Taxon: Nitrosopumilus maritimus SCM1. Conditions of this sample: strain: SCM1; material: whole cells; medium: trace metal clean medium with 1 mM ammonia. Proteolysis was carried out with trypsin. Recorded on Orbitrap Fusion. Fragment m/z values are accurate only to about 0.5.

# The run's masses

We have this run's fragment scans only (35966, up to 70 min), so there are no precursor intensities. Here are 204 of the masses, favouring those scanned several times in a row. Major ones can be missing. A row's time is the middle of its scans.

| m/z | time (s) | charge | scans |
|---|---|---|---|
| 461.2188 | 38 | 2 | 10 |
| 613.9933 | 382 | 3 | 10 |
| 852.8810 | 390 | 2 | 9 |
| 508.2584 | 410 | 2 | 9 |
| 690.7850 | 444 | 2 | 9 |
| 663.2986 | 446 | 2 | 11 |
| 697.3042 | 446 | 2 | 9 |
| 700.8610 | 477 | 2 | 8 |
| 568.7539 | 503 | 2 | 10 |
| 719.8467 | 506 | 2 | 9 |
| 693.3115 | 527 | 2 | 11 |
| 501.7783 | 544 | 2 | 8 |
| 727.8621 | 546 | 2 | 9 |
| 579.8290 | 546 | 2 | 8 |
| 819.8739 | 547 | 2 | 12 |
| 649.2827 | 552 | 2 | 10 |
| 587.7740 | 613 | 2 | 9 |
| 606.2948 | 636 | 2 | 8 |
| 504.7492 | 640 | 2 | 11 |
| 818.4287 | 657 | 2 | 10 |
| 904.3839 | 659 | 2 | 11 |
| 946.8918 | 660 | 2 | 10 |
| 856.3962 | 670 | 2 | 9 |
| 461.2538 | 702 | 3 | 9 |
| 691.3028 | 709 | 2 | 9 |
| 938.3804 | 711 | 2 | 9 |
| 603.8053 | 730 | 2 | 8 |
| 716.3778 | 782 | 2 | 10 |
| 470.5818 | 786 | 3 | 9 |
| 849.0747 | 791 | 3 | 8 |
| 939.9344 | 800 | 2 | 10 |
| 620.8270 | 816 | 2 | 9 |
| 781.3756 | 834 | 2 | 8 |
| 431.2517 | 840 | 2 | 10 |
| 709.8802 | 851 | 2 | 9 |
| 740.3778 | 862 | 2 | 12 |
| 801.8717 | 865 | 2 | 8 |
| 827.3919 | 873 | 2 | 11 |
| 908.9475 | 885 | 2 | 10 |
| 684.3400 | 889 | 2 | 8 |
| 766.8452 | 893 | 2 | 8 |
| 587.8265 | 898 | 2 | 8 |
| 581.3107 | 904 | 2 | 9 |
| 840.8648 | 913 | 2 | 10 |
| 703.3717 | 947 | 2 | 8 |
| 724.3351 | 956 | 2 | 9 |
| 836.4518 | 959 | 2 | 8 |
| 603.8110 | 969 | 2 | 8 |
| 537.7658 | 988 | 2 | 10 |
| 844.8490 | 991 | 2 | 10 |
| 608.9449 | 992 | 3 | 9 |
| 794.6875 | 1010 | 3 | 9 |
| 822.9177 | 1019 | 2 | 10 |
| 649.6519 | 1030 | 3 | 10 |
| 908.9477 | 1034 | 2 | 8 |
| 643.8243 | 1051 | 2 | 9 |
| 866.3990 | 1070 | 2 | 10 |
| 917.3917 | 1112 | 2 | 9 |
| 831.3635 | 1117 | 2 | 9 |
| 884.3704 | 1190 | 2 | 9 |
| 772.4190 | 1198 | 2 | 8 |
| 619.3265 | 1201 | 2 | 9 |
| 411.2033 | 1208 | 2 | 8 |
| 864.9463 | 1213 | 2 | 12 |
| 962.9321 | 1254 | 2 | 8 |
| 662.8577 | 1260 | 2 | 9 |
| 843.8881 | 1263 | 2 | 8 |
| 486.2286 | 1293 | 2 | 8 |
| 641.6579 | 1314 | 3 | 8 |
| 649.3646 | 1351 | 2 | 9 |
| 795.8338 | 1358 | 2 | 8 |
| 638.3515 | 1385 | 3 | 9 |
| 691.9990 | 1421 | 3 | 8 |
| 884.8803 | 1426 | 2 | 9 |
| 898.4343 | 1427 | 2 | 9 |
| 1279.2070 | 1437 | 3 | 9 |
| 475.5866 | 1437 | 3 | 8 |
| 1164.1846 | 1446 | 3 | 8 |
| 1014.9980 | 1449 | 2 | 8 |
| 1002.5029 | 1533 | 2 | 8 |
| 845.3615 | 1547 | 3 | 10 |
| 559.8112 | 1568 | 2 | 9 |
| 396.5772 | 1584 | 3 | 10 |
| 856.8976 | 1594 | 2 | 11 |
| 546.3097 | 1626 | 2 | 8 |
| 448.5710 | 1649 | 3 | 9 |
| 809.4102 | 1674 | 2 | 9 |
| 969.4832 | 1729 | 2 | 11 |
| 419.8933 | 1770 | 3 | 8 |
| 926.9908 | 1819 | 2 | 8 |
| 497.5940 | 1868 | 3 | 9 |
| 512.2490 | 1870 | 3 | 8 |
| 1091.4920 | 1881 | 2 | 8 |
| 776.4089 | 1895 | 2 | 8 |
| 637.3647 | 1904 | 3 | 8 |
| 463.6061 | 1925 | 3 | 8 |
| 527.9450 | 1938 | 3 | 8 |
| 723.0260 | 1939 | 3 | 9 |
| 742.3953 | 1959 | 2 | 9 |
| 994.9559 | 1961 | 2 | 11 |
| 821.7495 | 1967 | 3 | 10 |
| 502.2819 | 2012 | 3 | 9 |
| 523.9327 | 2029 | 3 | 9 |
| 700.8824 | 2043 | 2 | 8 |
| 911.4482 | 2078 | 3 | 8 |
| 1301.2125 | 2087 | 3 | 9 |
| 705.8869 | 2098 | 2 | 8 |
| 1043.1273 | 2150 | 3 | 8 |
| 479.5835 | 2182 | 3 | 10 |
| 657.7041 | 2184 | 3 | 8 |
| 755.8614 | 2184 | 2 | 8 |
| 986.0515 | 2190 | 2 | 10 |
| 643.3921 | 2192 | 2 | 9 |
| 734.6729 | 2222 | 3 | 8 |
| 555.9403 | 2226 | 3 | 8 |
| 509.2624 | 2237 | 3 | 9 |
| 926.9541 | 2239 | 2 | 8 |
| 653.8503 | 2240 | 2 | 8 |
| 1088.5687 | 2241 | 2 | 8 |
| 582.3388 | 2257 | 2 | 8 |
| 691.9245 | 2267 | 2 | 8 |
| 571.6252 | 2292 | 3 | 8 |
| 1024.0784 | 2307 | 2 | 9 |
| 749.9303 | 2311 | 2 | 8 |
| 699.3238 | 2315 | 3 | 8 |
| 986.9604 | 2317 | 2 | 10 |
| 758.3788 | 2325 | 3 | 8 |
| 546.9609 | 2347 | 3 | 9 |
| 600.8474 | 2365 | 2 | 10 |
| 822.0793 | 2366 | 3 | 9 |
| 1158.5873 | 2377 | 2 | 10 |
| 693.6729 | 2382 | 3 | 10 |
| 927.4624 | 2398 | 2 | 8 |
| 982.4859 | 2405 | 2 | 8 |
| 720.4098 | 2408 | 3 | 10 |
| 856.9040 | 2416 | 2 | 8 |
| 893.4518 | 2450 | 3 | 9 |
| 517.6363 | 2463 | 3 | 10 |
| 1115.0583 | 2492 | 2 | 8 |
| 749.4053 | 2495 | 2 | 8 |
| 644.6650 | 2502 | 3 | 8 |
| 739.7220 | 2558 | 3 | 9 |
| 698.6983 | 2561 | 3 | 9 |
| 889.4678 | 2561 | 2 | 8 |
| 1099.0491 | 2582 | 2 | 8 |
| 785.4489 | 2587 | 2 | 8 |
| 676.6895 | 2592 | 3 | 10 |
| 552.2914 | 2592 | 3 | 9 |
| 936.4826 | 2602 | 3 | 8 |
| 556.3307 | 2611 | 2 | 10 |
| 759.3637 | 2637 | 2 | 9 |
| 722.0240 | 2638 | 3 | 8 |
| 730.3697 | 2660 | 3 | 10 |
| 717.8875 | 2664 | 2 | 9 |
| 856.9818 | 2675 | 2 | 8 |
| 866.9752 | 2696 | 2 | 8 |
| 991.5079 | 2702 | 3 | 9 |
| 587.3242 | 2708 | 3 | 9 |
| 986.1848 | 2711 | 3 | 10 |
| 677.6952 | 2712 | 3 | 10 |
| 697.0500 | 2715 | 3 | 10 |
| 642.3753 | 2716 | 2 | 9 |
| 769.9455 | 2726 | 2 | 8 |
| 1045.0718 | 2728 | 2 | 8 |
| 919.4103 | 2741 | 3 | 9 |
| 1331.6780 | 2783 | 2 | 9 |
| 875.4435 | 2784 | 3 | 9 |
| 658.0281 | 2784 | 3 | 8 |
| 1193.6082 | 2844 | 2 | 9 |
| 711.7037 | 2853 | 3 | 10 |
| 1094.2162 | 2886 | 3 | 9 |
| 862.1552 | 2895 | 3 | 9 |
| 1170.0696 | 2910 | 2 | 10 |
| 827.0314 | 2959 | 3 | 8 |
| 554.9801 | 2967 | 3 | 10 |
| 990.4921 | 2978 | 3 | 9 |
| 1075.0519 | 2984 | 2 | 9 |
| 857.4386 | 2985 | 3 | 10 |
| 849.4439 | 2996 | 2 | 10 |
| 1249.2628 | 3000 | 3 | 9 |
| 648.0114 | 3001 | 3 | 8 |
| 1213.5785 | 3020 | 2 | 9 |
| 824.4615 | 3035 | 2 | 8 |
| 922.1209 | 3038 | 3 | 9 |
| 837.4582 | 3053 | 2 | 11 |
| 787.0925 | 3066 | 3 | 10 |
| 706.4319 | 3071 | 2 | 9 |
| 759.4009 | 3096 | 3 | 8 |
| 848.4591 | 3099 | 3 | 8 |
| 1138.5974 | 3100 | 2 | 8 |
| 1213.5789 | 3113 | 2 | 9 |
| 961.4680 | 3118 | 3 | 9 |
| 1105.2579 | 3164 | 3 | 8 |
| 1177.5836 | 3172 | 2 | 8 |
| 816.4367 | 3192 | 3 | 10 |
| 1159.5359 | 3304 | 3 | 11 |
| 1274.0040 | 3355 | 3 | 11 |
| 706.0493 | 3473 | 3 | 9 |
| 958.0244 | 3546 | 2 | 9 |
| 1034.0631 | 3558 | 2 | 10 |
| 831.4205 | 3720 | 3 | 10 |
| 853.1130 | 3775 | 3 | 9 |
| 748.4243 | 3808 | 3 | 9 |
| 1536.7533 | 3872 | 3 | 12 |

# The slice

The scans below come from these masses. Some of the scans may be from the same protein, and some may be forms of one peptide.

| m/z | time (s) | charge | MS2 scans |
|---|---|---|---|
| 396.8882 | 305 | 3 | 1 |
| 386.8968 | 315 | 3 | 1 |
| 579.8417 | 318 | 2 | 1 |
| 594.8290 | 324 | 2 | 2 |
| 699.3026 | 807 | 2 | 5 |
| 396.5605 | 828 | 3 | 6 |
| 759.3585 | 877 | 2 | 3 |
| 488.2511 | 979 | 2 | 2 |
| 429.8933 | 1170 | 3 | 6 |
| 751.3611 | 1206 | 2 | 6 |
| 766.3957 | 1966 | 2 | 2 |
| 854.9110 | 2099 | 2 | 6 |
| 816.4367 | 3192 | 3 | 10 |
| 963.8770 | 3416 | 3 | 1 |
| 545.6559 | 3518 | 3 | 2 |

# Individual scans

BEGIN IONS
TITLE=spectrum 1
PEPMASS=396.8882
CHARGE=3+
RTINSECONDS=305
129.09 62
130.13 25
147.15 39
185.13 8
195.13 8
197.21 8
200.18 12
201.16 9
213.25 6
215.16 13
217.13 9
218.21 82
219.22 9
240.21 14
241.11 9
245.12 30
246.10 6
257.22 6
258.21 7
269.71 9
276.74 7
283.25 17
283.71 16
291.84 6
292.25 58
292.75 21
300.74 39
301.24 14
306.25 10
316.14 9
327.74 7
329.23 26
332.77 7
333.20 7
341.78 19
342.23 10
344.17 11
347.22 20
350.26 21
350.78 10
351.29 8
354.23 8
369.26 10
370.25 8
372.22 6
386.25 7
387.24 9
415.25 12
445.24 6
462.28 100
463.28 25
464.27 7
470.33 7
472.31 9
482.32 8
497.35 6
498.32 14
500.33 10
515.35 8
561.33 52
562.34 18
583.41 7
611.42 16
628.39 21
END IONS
Putative IDs:
  KKEELVDEAK: 0.99
Source protein: Uncharacterized protein (Nmar_1396, A9A3N0)
Annotation:
- b2^2 or y1-H2O, 129.09
- y1, 147.15
- y2-H2O, 200.18
- y2, 218.21
- b2-NH3, 240.21
- b2, 257.22
- b4^2, 258.21
- y3, 347.22
- b3-NH3, 369.26
- b3, 386.25
- y4-NH3, 445.24
- y4, 462.28
- y4+i, 463.28
- b4-H2O, 497.35
- b4-NH3, 498.32
- b4, 515.35
- y5, 561.33
- y5+i, 562.34
- b5, 628.39

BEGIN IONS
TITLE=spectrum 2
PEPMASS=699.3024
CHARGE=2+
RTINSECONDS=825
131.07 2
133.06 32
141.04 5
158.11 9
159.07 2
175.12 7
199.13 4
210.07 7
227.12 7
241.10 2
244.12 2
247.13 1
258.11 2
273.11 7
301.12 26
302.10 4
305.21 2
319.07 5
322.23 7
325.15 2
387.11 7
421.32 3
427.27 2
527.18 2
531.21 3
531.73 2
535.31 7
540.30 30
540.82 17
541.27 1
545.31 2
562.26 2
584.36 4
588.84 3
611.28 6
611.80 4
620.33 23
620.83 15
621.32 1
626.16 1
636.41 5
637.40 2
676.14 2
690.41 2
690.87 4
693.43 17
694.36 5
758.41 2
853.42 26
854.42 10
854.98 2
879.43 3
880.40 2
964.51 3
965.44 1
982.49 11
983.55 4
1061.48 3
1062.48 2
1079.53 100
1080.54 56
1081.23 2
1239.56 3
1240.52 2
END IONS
Putative IDs:
  GTC[Carbamidomethyl]PEC[Carbamidomethyl]GTNVFR: 0.99
Source protein: DUF5679 domain-containing protein (Nmar_1413, A9A3P7)
Annotation:
- a2, 131.07
- b2-H2O, 141.04
- y1-NH3, 158.11
- b2, 159.07
- y1, 175.12
- b3-H2O, 301.12
- b3, 319.07
- y2, 322.23
- y3, 421.32
- y7^2, 427.27
- b5-H2O, 527.18
- y4, 535.31
- y9^2, 540.30
- y10^2, 620.33
- y5, 636.41
- y5+i, 637.40
- precursor-H2O^2, 690.41
- y6, 693.43
- y6+i, 694.36
- y7, 853.42
- y7+i, 854.42
- y8-H2O, 964.51
- y8, 982.49
- y8+i, 983.55
- y9-H2O, 1061.48
- y9, 1079.53
- y9+i, 1080.54
- y10, 1239.56
- y10+i, 1240.52

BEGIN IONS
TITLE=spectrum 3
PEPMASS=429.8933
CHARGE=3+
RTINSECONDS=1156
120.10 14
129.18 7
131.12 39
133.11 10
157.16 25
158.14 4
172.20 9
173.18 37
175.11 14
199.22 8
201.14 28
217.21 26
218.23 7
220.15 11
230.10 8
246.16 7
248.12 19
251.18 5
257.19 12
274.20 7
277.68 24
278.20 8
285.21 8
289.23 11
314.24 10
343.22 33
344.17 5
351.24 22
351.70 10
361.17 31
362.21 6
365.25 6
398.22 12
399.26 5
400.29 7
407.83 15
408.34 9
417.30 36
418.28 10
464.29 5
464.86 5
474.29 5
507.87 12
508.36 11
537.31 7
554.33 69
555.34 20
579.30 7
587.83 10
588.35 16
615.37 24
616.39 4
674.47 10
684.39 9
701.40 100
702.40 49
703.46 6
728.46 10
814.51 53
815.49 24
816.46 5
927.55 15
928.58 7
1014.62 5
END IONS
Putative IDs:
  LC[Carbamidomethyl]SLIFHQNR: 0.99
Source protein: Proteasome subunit beta 2 (psmB2, A9A2U7)
Annotation:
- imm(F), 120.10
- y1-H2O, 157.16
- y1, 175.11
- a2, 246.16
- b2, 274.20
- y4^2, 277.68
- b5-H2O^2, 285.21
- y2, 289.23
- b3-H2O, 343.22
- y5^2, 351.24
- b3, 361.17
- b3+i, 362.21
- y3-NH3, 400.29
- y6^2, 407.83
- y3, 417.30
- y3+i, 418.28
- y7^2, 464.29
- b4, 474.29
- y8^2, 507.87
- y4-NH3, 537.31
- y4, 554.33
- y4+i, 555.34
- y9^2, 587.83
- y5-NH3, 684.39
- y5, 701.40
- y5+i, 702.40
- y6, 814.51
- y6+i, 815.49
- y7, 927.55
- y7+i, 928.58
- y8, 1014.62

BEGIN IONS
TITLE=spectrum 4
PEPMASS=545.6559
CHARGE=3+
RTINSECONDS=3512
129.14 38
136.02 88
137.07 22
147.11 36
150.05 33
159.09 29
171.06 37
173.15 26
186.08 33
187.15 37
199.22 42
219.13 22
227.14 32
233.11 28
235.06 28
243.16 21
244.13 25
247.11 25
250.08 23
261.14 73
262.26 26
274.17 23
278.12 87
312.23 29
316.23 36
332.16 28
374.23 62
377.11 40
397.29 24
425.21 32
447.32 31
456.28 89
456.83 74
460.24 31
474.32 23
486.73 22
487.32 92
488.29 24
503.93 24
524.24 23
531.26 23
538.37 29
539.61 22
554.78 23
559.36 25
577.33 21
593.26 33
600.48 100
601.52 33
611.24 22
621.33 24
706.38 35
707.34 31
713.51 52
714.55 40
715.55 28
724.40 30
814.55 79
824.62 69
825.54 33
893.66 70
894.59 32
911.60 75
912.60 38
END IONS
Putative IDs:
  YNVFSIPTLILLNK: 0.99
Source protein: Thioredoxin (Nmar_0210, A9A2X8)
Annotation:
- y1-H2O, 129.14
- imm(Y), 136.02
- y1, 147.11
- y2-H2O, 243.16
- y2-NH3 or y4^2, 244.13
- a2, 250.08
- y2, 261.14
- b2, 278.12
- y3, 374.23
- b3, 377.11
- y8^2, 456.28
- y4, 487.32
- y4+i, 488.29
- y9-H2O^2, 503.93
- b4, 524.24
- b5-H2O, 593.26
- y5, 600.48
- y5+i, 601.52
- b5, 611.24
- b6-H2O, 706.38
- y6, 713.51
- b6, 724.40
- y7, 814.55
- y8, 911.60
- y8+i, 912.60

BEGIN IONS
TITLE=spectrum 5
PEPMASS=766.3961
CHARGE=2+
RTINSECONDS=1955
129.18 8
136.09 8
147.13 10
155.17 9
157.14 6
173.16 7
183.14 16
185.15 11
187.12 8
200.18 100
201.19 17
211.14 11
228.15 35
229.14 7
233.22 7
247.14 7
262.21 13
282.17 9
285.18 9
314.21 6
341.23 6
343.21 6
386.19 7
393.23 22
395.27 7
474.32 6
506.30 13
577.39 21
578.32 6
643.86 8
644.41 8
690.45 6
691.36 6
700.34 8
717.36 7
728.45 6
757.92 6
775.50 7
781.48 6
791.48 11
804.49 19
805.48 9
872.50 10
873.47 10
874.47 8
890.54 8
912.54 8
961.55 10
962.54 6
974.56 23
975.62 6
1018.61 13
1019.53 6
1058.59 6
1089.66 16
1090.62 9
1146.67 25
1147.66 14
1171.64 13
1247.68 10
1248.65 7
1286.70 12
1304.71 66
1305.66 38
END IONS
Putative IDs:
  NIGTGDGINIAIMDK: 0.99
Source protein: Proteasome subunit beta 2 (psmB2, A9A2U7)
Annotation:
- y1-H2O, 129.18
- y1, 147.13
- a2, 200.18
- b2-NH3, 211.14
- b2, 228.15
- y2, 262.21
- b3, 285.18
- b4, 386.19
- y3, 393.23
- y4, 506.30
- y5, 577.39
- y5+i, 578.32
- y13-H2O^2, 643.86
- y6, 690.45
- b8, 728.45
- y7, 804.49
- y7+i, 805.48
- y9, 974.56
- y9+i, 975.62
- y10, 1089.66
- y10+i, 1090.62
- y11, 1146.67
- y11+i, 1147.66
- y12, 1247.68
- y12+i, 1248.65
- y13-H2O, 1286.70
- y13, 1304.71
- y13+i, 1305.66

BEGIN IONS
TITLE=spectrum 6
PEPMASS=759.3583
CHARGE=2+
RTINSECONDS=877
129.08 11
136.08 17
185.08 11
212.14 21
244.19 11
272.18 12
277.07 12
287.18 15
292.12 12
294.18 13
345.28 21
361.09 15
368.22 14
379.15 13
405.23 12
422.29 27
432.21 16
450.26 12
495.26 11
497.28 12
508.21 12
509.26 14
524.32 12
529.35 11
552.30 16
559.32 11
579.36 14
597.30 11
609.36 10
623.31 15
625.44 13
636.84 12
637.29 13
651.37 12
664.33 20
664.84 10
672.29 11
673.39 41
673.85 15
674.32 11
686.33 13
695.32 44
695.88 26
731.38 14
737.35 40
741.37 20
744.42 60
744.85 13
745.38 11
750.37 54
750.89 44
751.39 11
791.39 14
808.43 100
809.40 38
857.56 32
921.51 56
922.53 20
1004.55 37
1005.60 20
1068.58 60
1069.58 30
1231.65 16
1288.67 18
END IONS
Putative IDs:
  ASAGYFIANNNTM[Oxidation]K: 0.99
Source protein: Proteasome subunit beta 2 (psmB2, A9A2U7)
Annotation:
- y1-H2O, 129.08
- imm(Y), 136.08
- b3-H2O, 212.14
- b4, 287.18
- y2, 294.18
- a5, 422.29
- b5-H2O, 432.21
- b5, 450.26
- y4, 509.26
- b6-H2O, 579.36
- b6, 597.30
- y5, 623.31
- y6, 737.35
- precursor-H2O^2, 750.37
- y7-NH3, 791.39
- y7, 808.43
- y7+i, 809.40
- y8, 921.51
- y8+i, 922.53
- y9, 1068.58
- y9+i, 1069.58
- y10, 1231.65
- y11, 1288.67

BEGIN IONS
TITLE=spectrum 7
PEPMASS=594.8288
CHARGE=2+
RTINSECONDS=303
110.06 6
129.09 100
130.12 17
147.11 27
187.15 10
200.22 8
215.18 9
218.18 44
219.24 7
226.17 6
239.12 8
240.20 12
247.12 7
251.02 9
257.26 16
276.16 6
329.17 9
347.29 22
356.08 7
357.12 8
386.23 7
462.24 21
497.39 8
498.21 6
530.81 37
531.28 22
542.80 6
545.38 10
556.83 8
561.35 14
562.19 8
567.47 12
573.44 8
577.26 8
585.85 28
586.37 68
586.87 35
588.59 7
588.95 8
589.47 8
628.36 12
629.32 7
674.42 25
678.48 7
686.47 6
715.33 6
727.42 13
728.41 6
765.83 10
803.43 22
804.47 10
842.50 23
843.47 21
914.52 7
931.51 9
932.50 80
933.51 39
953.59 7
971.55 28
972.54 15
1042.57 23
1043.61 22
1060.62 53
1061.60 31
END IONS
Same neutral mass as scan 1, at another charge and at about the same time. Recurring here: scan 1's b2, b3, b5, y1, y2, y3, y4 and y5.
Putative IDs:
  KKEELVDEAK: 0.99
Source protein: Uncharacterized protein (Nmar_1396, A9A3N0)
Annotation:
- y1-H2O, 129.09
- y1, 147.11
- y2-H2O, 200.22
- y2, 218.18
- b2-NH3, 240.20
- b2, 257.26
- y3, 347.29
- b3, 386.23
- y4, 462.24
- b4-H2O, 497.39
- y9^2, 530.81
- y5, 561.35
- precursor-H2O^2, 585.85
- b5, 628.36
- y6, 674.42
- b6, 727.42
- b6+i, 728.41
- y7, 803.43
- y7+i, 804.47
- b7, 842.50
- y8-H2O, 914.52
- y8, 932.50
- y8+i, 933.51
- b8-H2O, 953.59
- b8, 971.55
- b8+i, 972.54
- b9, 1042.57
- y9, 1060.62
- y9+i, 1061.60

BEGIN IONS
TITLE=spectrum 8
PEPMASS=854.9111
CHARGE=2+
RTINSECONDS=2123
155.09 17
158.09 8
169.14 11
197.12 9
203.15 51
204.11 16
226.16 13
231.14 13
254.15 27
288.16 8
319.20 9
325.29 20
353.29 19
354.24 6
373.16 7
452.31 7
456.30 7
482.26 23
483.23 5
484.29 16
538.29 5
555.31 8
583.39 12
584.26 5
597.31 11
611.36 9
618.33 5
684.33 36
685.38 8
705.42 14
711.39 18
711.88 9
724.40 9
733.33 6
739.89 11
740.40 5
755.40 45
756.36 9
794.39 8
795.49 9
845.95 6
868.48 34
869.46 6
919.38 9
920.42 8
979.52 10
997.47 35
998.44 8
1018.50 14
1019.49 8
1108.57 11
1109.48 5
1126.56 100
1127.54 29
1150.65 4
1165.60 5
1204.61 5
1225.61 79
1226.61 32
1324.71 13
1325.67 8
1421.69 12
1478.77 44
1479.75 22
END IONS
Putative IDs:
  MVGPVVEELASDYDGK: 0.99
Source protein: Thioredoxin (Nmar_0210, A9A2X8)
Annotation:
- a2, 203.15
- b2, 231.14
- b3, 288.16
- y3, 319.20
- a5, 456.30
- y4, 482.26
- y4+i, 483.23
- b5, 484.29
- b6, 583.39
- b6+i, 584.26
- y5, 597.31
- y6, 684.33
- y6+i, 685.38
- y13^2, 711.39
- y14^2, 739.89
- y7, 755.40
- y7+i, 756.36
- precursor-H2O^2, 845.95
- y8, 868.48
- y8+i, 869.46
- y9-H2O, 979.52
- y9, 997.47
- y9+i, 998.44
- y10-H2O, 1108.57
- y10, 1126.56
- y10+i, 1127.54
- y11, 1225.61
- y11+i, 1226.61
- y12, 1324.71
- y12+i, 1325.67
- y13, 1421.69
- y14, 1478.77
- y14+i, 1479.75

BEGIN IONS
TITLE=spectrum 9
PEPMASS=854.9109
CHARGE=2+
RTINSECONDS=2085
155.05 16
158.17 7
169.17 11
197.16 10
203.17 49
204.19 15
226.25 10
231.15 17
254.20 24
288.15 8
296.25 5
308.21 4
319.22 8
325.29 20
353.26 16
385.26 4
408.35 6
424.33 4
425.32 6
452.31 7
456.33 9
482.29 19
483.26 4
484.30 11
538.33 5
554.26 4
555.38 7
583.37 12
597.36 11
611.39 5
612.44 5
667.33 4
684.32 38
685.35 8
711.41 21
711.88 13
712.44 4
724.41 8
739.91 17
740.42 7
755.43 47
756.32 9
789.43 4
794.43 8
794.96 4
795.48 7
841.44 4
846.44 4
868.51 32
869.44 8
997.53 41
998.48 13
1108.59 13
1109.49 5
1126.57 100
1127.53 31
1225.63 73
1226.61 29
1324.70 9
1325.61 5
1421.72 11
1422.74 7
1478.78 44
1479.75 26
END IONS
Same precursor as scan 8. Shared peaks include that scan's y9, y10, y11, y12, y13, y13^2, y14 and y14^2.
Putative IDs:
  MVGPVVEELASDYDGK: 0.99
Source protein: Thioredoxin (Nmar_0210, A9A2X8)
Annotation:
- a2, 203.17
- y2, 204.19
- b2, 231.15
- b3, 288.15
- y3, 319.22
- b4, 385.26
- a5, 456.33
- y4, 482.29
- y4+i, 483.26
- b5, 484.30
- a6, 555.38
- b6, 583.37
- y5, 597.36
- y6-NH3, 667.33
- y6, 684.32
- y6+i, 685.35
- y13^2, 711.41
- b7, 712.44
- y14^2, 739.91
- y7, 755.43
- y7+i, 756.32
- y15^2, 789.43
- b8, 841.44
- y8, 868.51
- y8+i, 869.44
- y9, 997.53
- y9+i, 998.48
- y10-H2O, 1108.59
- y10, 1126.57
- y10+i, 1127.53
- y11, 1225.63
- y11+i, 1226.61
- y12, 1324.70
- y12+i, 1325.61
- y13, 1421.72
- y13+i, 1422.74
- y14, 1478.78
- y14+i, 1479.75

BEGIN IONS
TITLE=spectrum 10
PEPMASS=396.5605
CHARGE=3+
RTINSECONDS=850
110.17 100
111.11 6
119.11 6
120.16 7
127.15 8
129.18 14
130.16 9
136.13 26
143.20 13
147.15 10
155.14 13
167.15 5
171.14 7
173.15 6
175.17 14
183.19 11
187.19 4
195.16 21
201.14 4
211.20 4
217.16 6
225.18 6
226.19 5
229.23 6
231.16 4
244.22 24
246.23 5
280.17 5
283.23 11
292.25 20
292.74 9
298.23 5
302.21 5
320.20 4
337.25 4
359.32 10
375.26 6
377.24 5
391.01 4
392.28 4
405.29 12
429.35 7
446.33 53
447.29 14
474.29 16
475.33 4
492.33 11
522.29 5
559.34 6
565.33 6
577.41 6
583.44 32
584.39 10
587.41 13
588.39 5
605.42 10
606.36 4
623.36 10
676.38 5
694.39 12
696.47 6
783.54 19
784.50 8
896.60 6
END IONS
Putative IDs:
  HGPISIHSLAR: 0.99
Source protein: Proteasome subunit beta 2 (psmB2, A9A2U7)
Annotation:
- imm(H), 110.17
- a2, 167.15
- y1, 175.17
- b2, 195.16
- y2-NH3, 229.23
- y2, 246.23
- y5-H2O^2, 283.23
- b3 or y5^2, 292.25
- y3, 359.32
- y7^2, 392.28
- b4, 405.29
- y4-NH3, 429.35
- y4, 446.33
- y4+i, 447.29
- b5-H2O, 474.29
- b5-H2O+i, 475.33
- b5, 492.33
- y5, 583.44
- y5+i, 584.39
- b6-H2O, 587.41
- b6-H2O+i, 588.39
- b6, 605.42
- b6+i, 606.36
- y6, 696.47
- y7, 783.54
- y7+i, 784.50
- y8, 896.60

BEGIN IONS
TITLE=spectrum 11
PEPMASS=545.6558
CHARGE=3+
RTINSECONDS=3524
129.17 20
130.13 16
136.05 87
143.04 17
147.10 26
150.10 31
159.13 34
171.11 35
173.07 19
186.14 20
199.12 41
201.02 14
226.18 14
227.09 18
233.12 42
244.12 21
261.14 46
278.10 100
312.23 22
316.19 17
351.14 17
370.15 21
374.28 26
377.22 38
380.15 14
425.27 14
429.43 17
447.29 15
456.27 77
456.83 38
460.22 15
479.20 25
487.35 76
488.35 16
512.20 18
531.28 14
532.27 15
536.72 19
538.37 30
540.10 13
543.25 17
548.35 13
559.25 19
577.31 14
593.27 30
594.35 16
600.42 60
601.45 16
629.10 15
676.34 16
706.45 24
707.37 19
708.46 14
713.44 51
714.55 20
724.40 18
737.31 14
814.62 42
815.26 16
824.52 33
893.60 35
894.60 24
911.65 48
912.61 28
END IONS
The same precursor as scan 4 and at about the same time. The peaks in common include scan 4's y2, y3, y4, y5, y6, y7, y8 and y8^2.
Putative IDs:
  YNVFSIPTLILLNK: 0.99
Source protein: Thioredoxin (Nmar_0210, A9A2X8)
Annotation:
- imm(Y), 136.05
- y1, 147.10
- y2-NH3 or y4^2, 244.12
- y2, 261.14
- b2, 278.10
- y3, 374.28
- b3, 377.22
- y8^2, 456.27
- y4, 487.35
- y4+i, 488.35
- b5-H2O, 593.27
- b5-H2O+i, 594.35
- y5, 600.42
- y5+i, 601.45
- y6, 713.44
- y6+i, 714.55
- b6, 724.40
- y7, 814.62
- y8, 911.65
- y8+i, 912.61

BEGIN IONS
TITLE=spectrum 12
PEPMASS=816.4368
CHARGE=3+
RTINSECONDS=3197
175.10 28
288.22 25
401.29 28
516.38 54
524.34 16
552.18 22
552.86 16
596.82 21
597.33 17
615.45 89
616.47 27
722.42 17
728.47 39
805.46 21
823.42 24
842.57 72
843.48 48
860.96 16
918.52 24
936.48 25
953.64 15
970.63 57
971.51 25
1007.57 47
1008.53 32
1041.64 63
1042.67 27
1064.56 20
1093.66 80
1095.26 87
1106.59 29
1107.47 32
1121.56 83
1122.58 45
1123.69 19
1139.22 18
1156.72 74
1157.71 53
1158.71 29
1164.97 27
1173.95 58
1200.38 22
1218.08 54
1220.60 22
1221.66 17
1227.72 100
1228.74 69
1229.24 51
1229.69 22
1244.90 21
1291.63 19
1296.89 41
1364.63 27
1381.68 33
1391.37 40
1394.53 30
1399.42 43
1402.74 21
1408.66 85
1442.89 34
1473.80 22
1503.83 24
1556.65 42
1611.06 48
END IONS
Putative IDs:
  IDDHAGLTLAGGVADAQNIVDILR: 0.99
Source protein: Proteasome subunit beta 2 (psmB2, A9A2U7)
Annotation:
- y1, 175.10
- y2, 288.22
- y3, 401.29
- y4, 516.38
- a5, 524.34
- b5 or b12-H2O^2, 552.18
- y5-H2O, 597.33
- y5, 615.45
- y5+i, 616.47
- b7, 722.42
- y6, 728.47
- b8-H2O, 805.46
- b8, 823.42
- y7, 842.57
- y7+i, 843.48
- b9-H2O, 918.52
- b9, 936.48
- y8-NH3, 953.64
- y8, 970.63
- y8+i, 971.51
- b10, 1007.57
- b10+i, 1008.53
- y9, 1041.64
- y9+i, 1042.67
- b11, 1064.56
- b12, 1121.56
- b12+i, 1122.58
- y10, 1156.72
- y10+i, 1157.71
- b13, 1220.60
- b13+i, 1221.66
- y11, 1227.72
- y11+i, 1228.74
- b14, 1291.63

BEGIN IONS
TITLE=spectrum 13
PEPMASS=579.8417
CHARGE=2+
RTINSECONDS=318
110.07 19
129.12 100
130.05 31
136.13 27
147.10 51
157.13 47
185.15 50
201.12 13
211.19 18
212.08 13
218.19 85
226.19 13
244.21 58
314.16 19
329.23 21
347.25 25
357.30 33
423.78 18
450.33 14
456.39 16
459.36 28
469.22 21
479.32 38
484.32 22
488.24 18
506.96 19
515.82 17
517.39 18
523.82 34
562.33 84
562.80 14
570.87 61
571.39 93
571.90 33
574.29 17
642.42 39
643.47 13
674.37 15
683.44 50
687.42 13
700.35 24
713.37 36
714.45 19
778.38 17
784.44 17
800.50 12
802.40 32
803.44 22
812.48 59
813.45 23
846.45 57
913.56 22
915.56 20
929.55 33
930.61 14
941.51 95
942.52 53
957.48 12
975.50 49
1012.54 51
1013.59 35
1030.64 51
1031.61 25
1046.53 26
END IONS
Putative IDs:
  KTEILDSKPK: 0.99
Source protein: Uncharacterized protein (Nmar_1396, A9A3N0)
Annotation:
- y1-H2O, 129.12
- y1, 147.10
- y2-H2O, 226.19
- y2, 244.21
- y4, 459.36
- b9^2 or y9-H2O^2, 506.96
- y9^2, 515.82
- precursor-H2O^2, 570.87
- y5, 574.29
- y6, 687.42
- b6, 700.35
- y7, 800.50
- b8, 915.56
- y8, 929.55
- y8+i, 930.61
- b9, 1012.54
- b9+i, 1013.59
- y9, 1030.64
- y9+i, 1031.61

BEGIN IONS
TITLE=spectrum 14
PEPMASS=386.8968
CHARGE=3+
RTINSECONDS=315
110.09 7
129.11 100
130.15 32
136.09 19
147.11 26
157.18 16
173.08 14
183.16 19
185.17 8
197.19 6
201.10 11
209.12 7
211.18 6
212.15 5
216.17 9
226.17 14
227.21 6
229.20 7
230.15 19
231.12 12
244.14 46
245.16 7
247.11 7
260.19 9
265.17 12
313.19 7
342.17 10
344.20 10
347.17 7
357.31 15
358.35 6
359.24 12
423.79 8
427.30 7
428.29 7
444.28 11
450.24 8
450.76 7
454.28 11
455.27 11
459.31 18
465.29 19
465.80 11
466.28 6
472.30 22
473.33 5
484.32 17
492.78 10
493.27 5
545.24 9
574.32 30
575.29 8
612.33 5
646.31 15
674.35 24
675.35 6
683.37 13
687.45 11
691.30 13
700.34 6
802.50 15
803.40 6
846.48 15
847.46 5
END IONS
Same neutral mass as scan 13, at another charge and at about the same time. Shared peaks include scan 13's b6, y1, y2, y4, y5 and y6.
Putative IDs:
  KTEILDSKPK: 0.99
Source protein: Uncharacterized protein (Nmar_1396, A9A3N0)
Annotation:
- y1-H2O, 129.11
- y1, 147.11
- y2-H2O, 226.17
- b2, 230.15
- y2, 244.14
- y6^2 or y9^3, 344.20
- b3, 359.24
- a4, 444.28
- b4-H2O, 454.28
- y4, 459.31
- y8^2, 465.29
- b4, 472.30
- b4+i, 473.33
- y5, 574.32
- y5+i, 575.29
- y6, 687.45
- b6, 700.34

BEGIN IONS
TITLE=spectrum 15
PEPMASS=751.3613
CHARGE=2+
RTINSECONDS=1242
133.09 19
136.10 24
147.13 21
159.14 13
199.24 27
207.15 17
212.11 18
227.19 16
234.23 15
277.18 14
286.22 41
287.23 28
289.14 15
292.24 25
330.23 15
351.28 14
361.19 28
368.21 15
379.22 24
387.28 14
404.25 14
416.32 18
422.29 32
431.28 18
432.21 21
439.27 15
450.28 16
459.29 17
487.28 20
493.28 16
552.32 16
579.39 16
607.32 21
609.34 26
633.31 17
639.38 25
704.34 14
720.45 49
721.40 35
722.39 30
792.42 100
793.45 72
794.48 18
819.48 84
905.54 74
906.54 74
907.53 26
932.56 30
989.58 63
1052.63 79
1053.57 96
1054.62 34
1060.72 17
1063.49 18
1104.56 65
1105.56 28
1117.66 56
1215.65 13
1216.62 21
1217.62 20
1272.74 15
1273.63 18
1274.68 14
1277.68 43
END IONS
Compared with scan 6, the neutral mass is about 15.99 Da lighter. The peaks in common include scan 6's b4 and b5. Moved by the same mass: that scan's y4 to 493.28, y5 to 607.32, y7 to 792.42, y8 to 905.54, y9 to 1052.63.
Putative IDs:
  ASAGYFIANNNTMK: 0.99
Source protein: Proteasome subunit beta 2 (psmB2, A9A2U7)
Annotation:
- imm(Y), 136.10
- y1, 147.13
- b2, 159.14
- b3-H2O, 212.11
- b4, 287.23
- y3, 379.22
- a5, 422.29
- b5-H2O, 432.21
- b5, 450.28
- y4, 493.28
- b6-H2O, 579.39
- y5, 607.32
- y6-NH3, 704.34
- y7, 792.42
- y8, 905.54
- y9, 1052.63
- y10, 1215.65
- y11, 1272.74

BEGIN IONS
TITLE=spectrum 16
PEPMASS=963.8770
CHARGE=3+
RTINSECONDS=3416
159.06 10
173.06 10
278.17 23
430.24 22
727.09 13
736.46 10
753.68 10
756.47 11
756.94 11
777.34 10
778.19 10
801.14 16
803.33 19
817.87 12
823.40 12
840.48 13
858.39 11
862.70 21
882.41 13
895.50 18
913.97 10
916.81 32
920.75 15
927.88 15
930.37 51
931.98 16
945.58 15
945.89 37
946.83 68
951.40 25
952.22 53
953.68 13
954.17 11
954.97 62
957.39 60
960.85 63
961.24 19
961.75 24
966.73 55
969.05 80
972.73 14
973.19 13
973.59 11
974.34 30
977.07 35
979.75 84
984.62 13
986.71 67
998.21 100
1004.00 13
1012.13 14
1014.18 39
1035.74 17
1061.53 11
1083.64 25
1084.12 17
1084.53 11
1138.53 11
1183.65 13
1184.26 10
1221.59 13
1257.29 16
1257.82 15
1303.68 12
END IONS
Putative IDs:
  YNVFSIPTLILLNKGEIVSQQVGAASK: 0.55
Source protein: Thioredoxin (Nmar_0210, A9A2X8), if the peptide is right
Annotation:
- b2, 278.17
- b7-H2O, 803.33
- y9-NH3, 858.39
- y10, 974.34
- y19^2, 984.62
- y21^2, 1083.64
- y23^2, 1183.65
- y24^2, 1257.29

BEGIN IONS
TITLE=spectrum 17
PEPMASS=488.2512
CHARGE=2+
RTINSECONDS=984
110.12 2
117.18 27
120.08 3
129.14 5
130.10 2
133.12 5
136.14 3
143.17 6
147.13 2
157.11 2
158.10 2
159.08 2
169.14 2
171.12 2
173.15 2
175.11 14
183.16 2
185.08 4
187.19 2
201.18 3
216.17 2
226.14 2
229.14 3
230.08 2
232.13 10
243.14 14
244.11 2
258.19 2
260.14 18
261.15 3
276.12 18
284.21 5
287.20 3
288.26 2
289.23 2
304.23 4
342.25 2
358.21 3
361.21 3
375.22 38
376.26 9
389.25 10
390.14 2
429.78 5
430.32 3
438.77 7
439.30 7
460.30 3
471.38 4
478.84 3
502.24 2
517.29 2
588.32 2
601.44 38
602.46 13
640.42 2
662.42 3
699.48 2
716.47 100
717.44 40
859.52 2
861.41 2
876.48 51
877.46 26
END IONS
Putative IDs:
  VC[Carbamidomethyl]DILAER: 0.99
Source protein: Uncharacterized protein (Nmar_1396, A9A3N0)
Annotation:
- y1-H2O, 157.11
- y1, 175.11
- a2, 232.13
- b2-NH3, 243.14
- b2, 260.14
- y2-NH3, 287.20
- y2, 304.23
- y3 or b3, 375.22
- y7^2, 438.77
- a4, 460.30
- y5, 601.44
- y5+i, 602.46
- y6-NH3, 699.48
- y6, 716.47
- y6+i, 717.44
- y7-NH3, 859.52
- y7, 876.48
- y7+i, 877.46

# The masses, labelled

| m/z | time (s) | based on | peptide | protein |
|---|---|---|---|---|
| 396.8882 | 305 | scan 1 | KKEELVDEAK | Uncharacterized protein (A9A3N0) |
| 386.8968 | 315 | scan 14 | KTEILDSKPK | Uncharacterized protein (A9A3N0) |
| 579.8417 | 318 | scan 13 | KTEILDSKPK | Uncharacterized protein (A9A3N0) |
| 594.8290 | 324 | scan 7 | KKEELVDEAK | Uncharacterized protein (A9A3N0) |
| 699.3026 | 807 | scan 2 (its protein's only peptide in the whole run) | GTC[Carbamidomethyl]PEC[Carbamidomethyl]GTNVFR | DUF5679 domain-containing protein (A9A3P7) (rests on one peptide) |
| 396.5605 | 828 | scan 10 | HGPISIHSLAR | psmB2 |
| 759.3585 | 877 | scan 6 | ASAGYFIANNNTM[Oxidation]K | psmB2 |
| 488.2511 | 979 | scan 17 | VC[Carbamidomethyl]DILAER | Uncharacterized protein (A9A3N0) |
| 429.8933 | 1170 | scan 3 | LC[Carbamidomethyl]SLIFHQNR | psmB2 |
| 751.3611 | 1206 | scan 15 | ASAGYFIANNNTMK | psmB2 |
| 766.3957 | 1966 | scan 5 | NIGTGDGINIAIMDK | psmB2 |
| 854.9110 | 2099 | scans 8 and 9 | MVGPVVEELASDYDGK | Thioredoxin (A9A2X8) |
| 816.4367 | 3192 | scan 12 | IDDHAGLTLAGGVADAQNIVDILR | psmB2 |
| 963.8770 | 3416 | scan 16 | YNVFSIPTLILLNKGEIVSQQVGAASK (uncertain) | Thioredoxin (A9A2X8), if the peptide is right |
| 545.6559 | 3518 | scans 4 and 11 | YNVFSIPTLILLNK | Thioredoxin (A9A2X8) |

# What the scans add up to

- Scans 1, 7, 13, 14 and 17: 3 peptides of Uncharacterized protein (Nmar_1396, A9A3N0). These scans cover residues 4-13, 25-34 and 180-187 of its 291 residues.
- Scans 3, 5, 6, 10, 12 and 15: 5 peptides of Proteasome subunit beta 2 (psmB2, A9A2U7). These scans cover residues 32-45, 49-72, 83-103 and 179-193 of its 210 residues.
- Scans 4, 8, 9 and 11: 2 peptides of Thioredoxin (Nmar_0210, A9A2X8). These scans cover residues 37-52 and 70-83 of its 108 residues. Scan 16 may belong here too.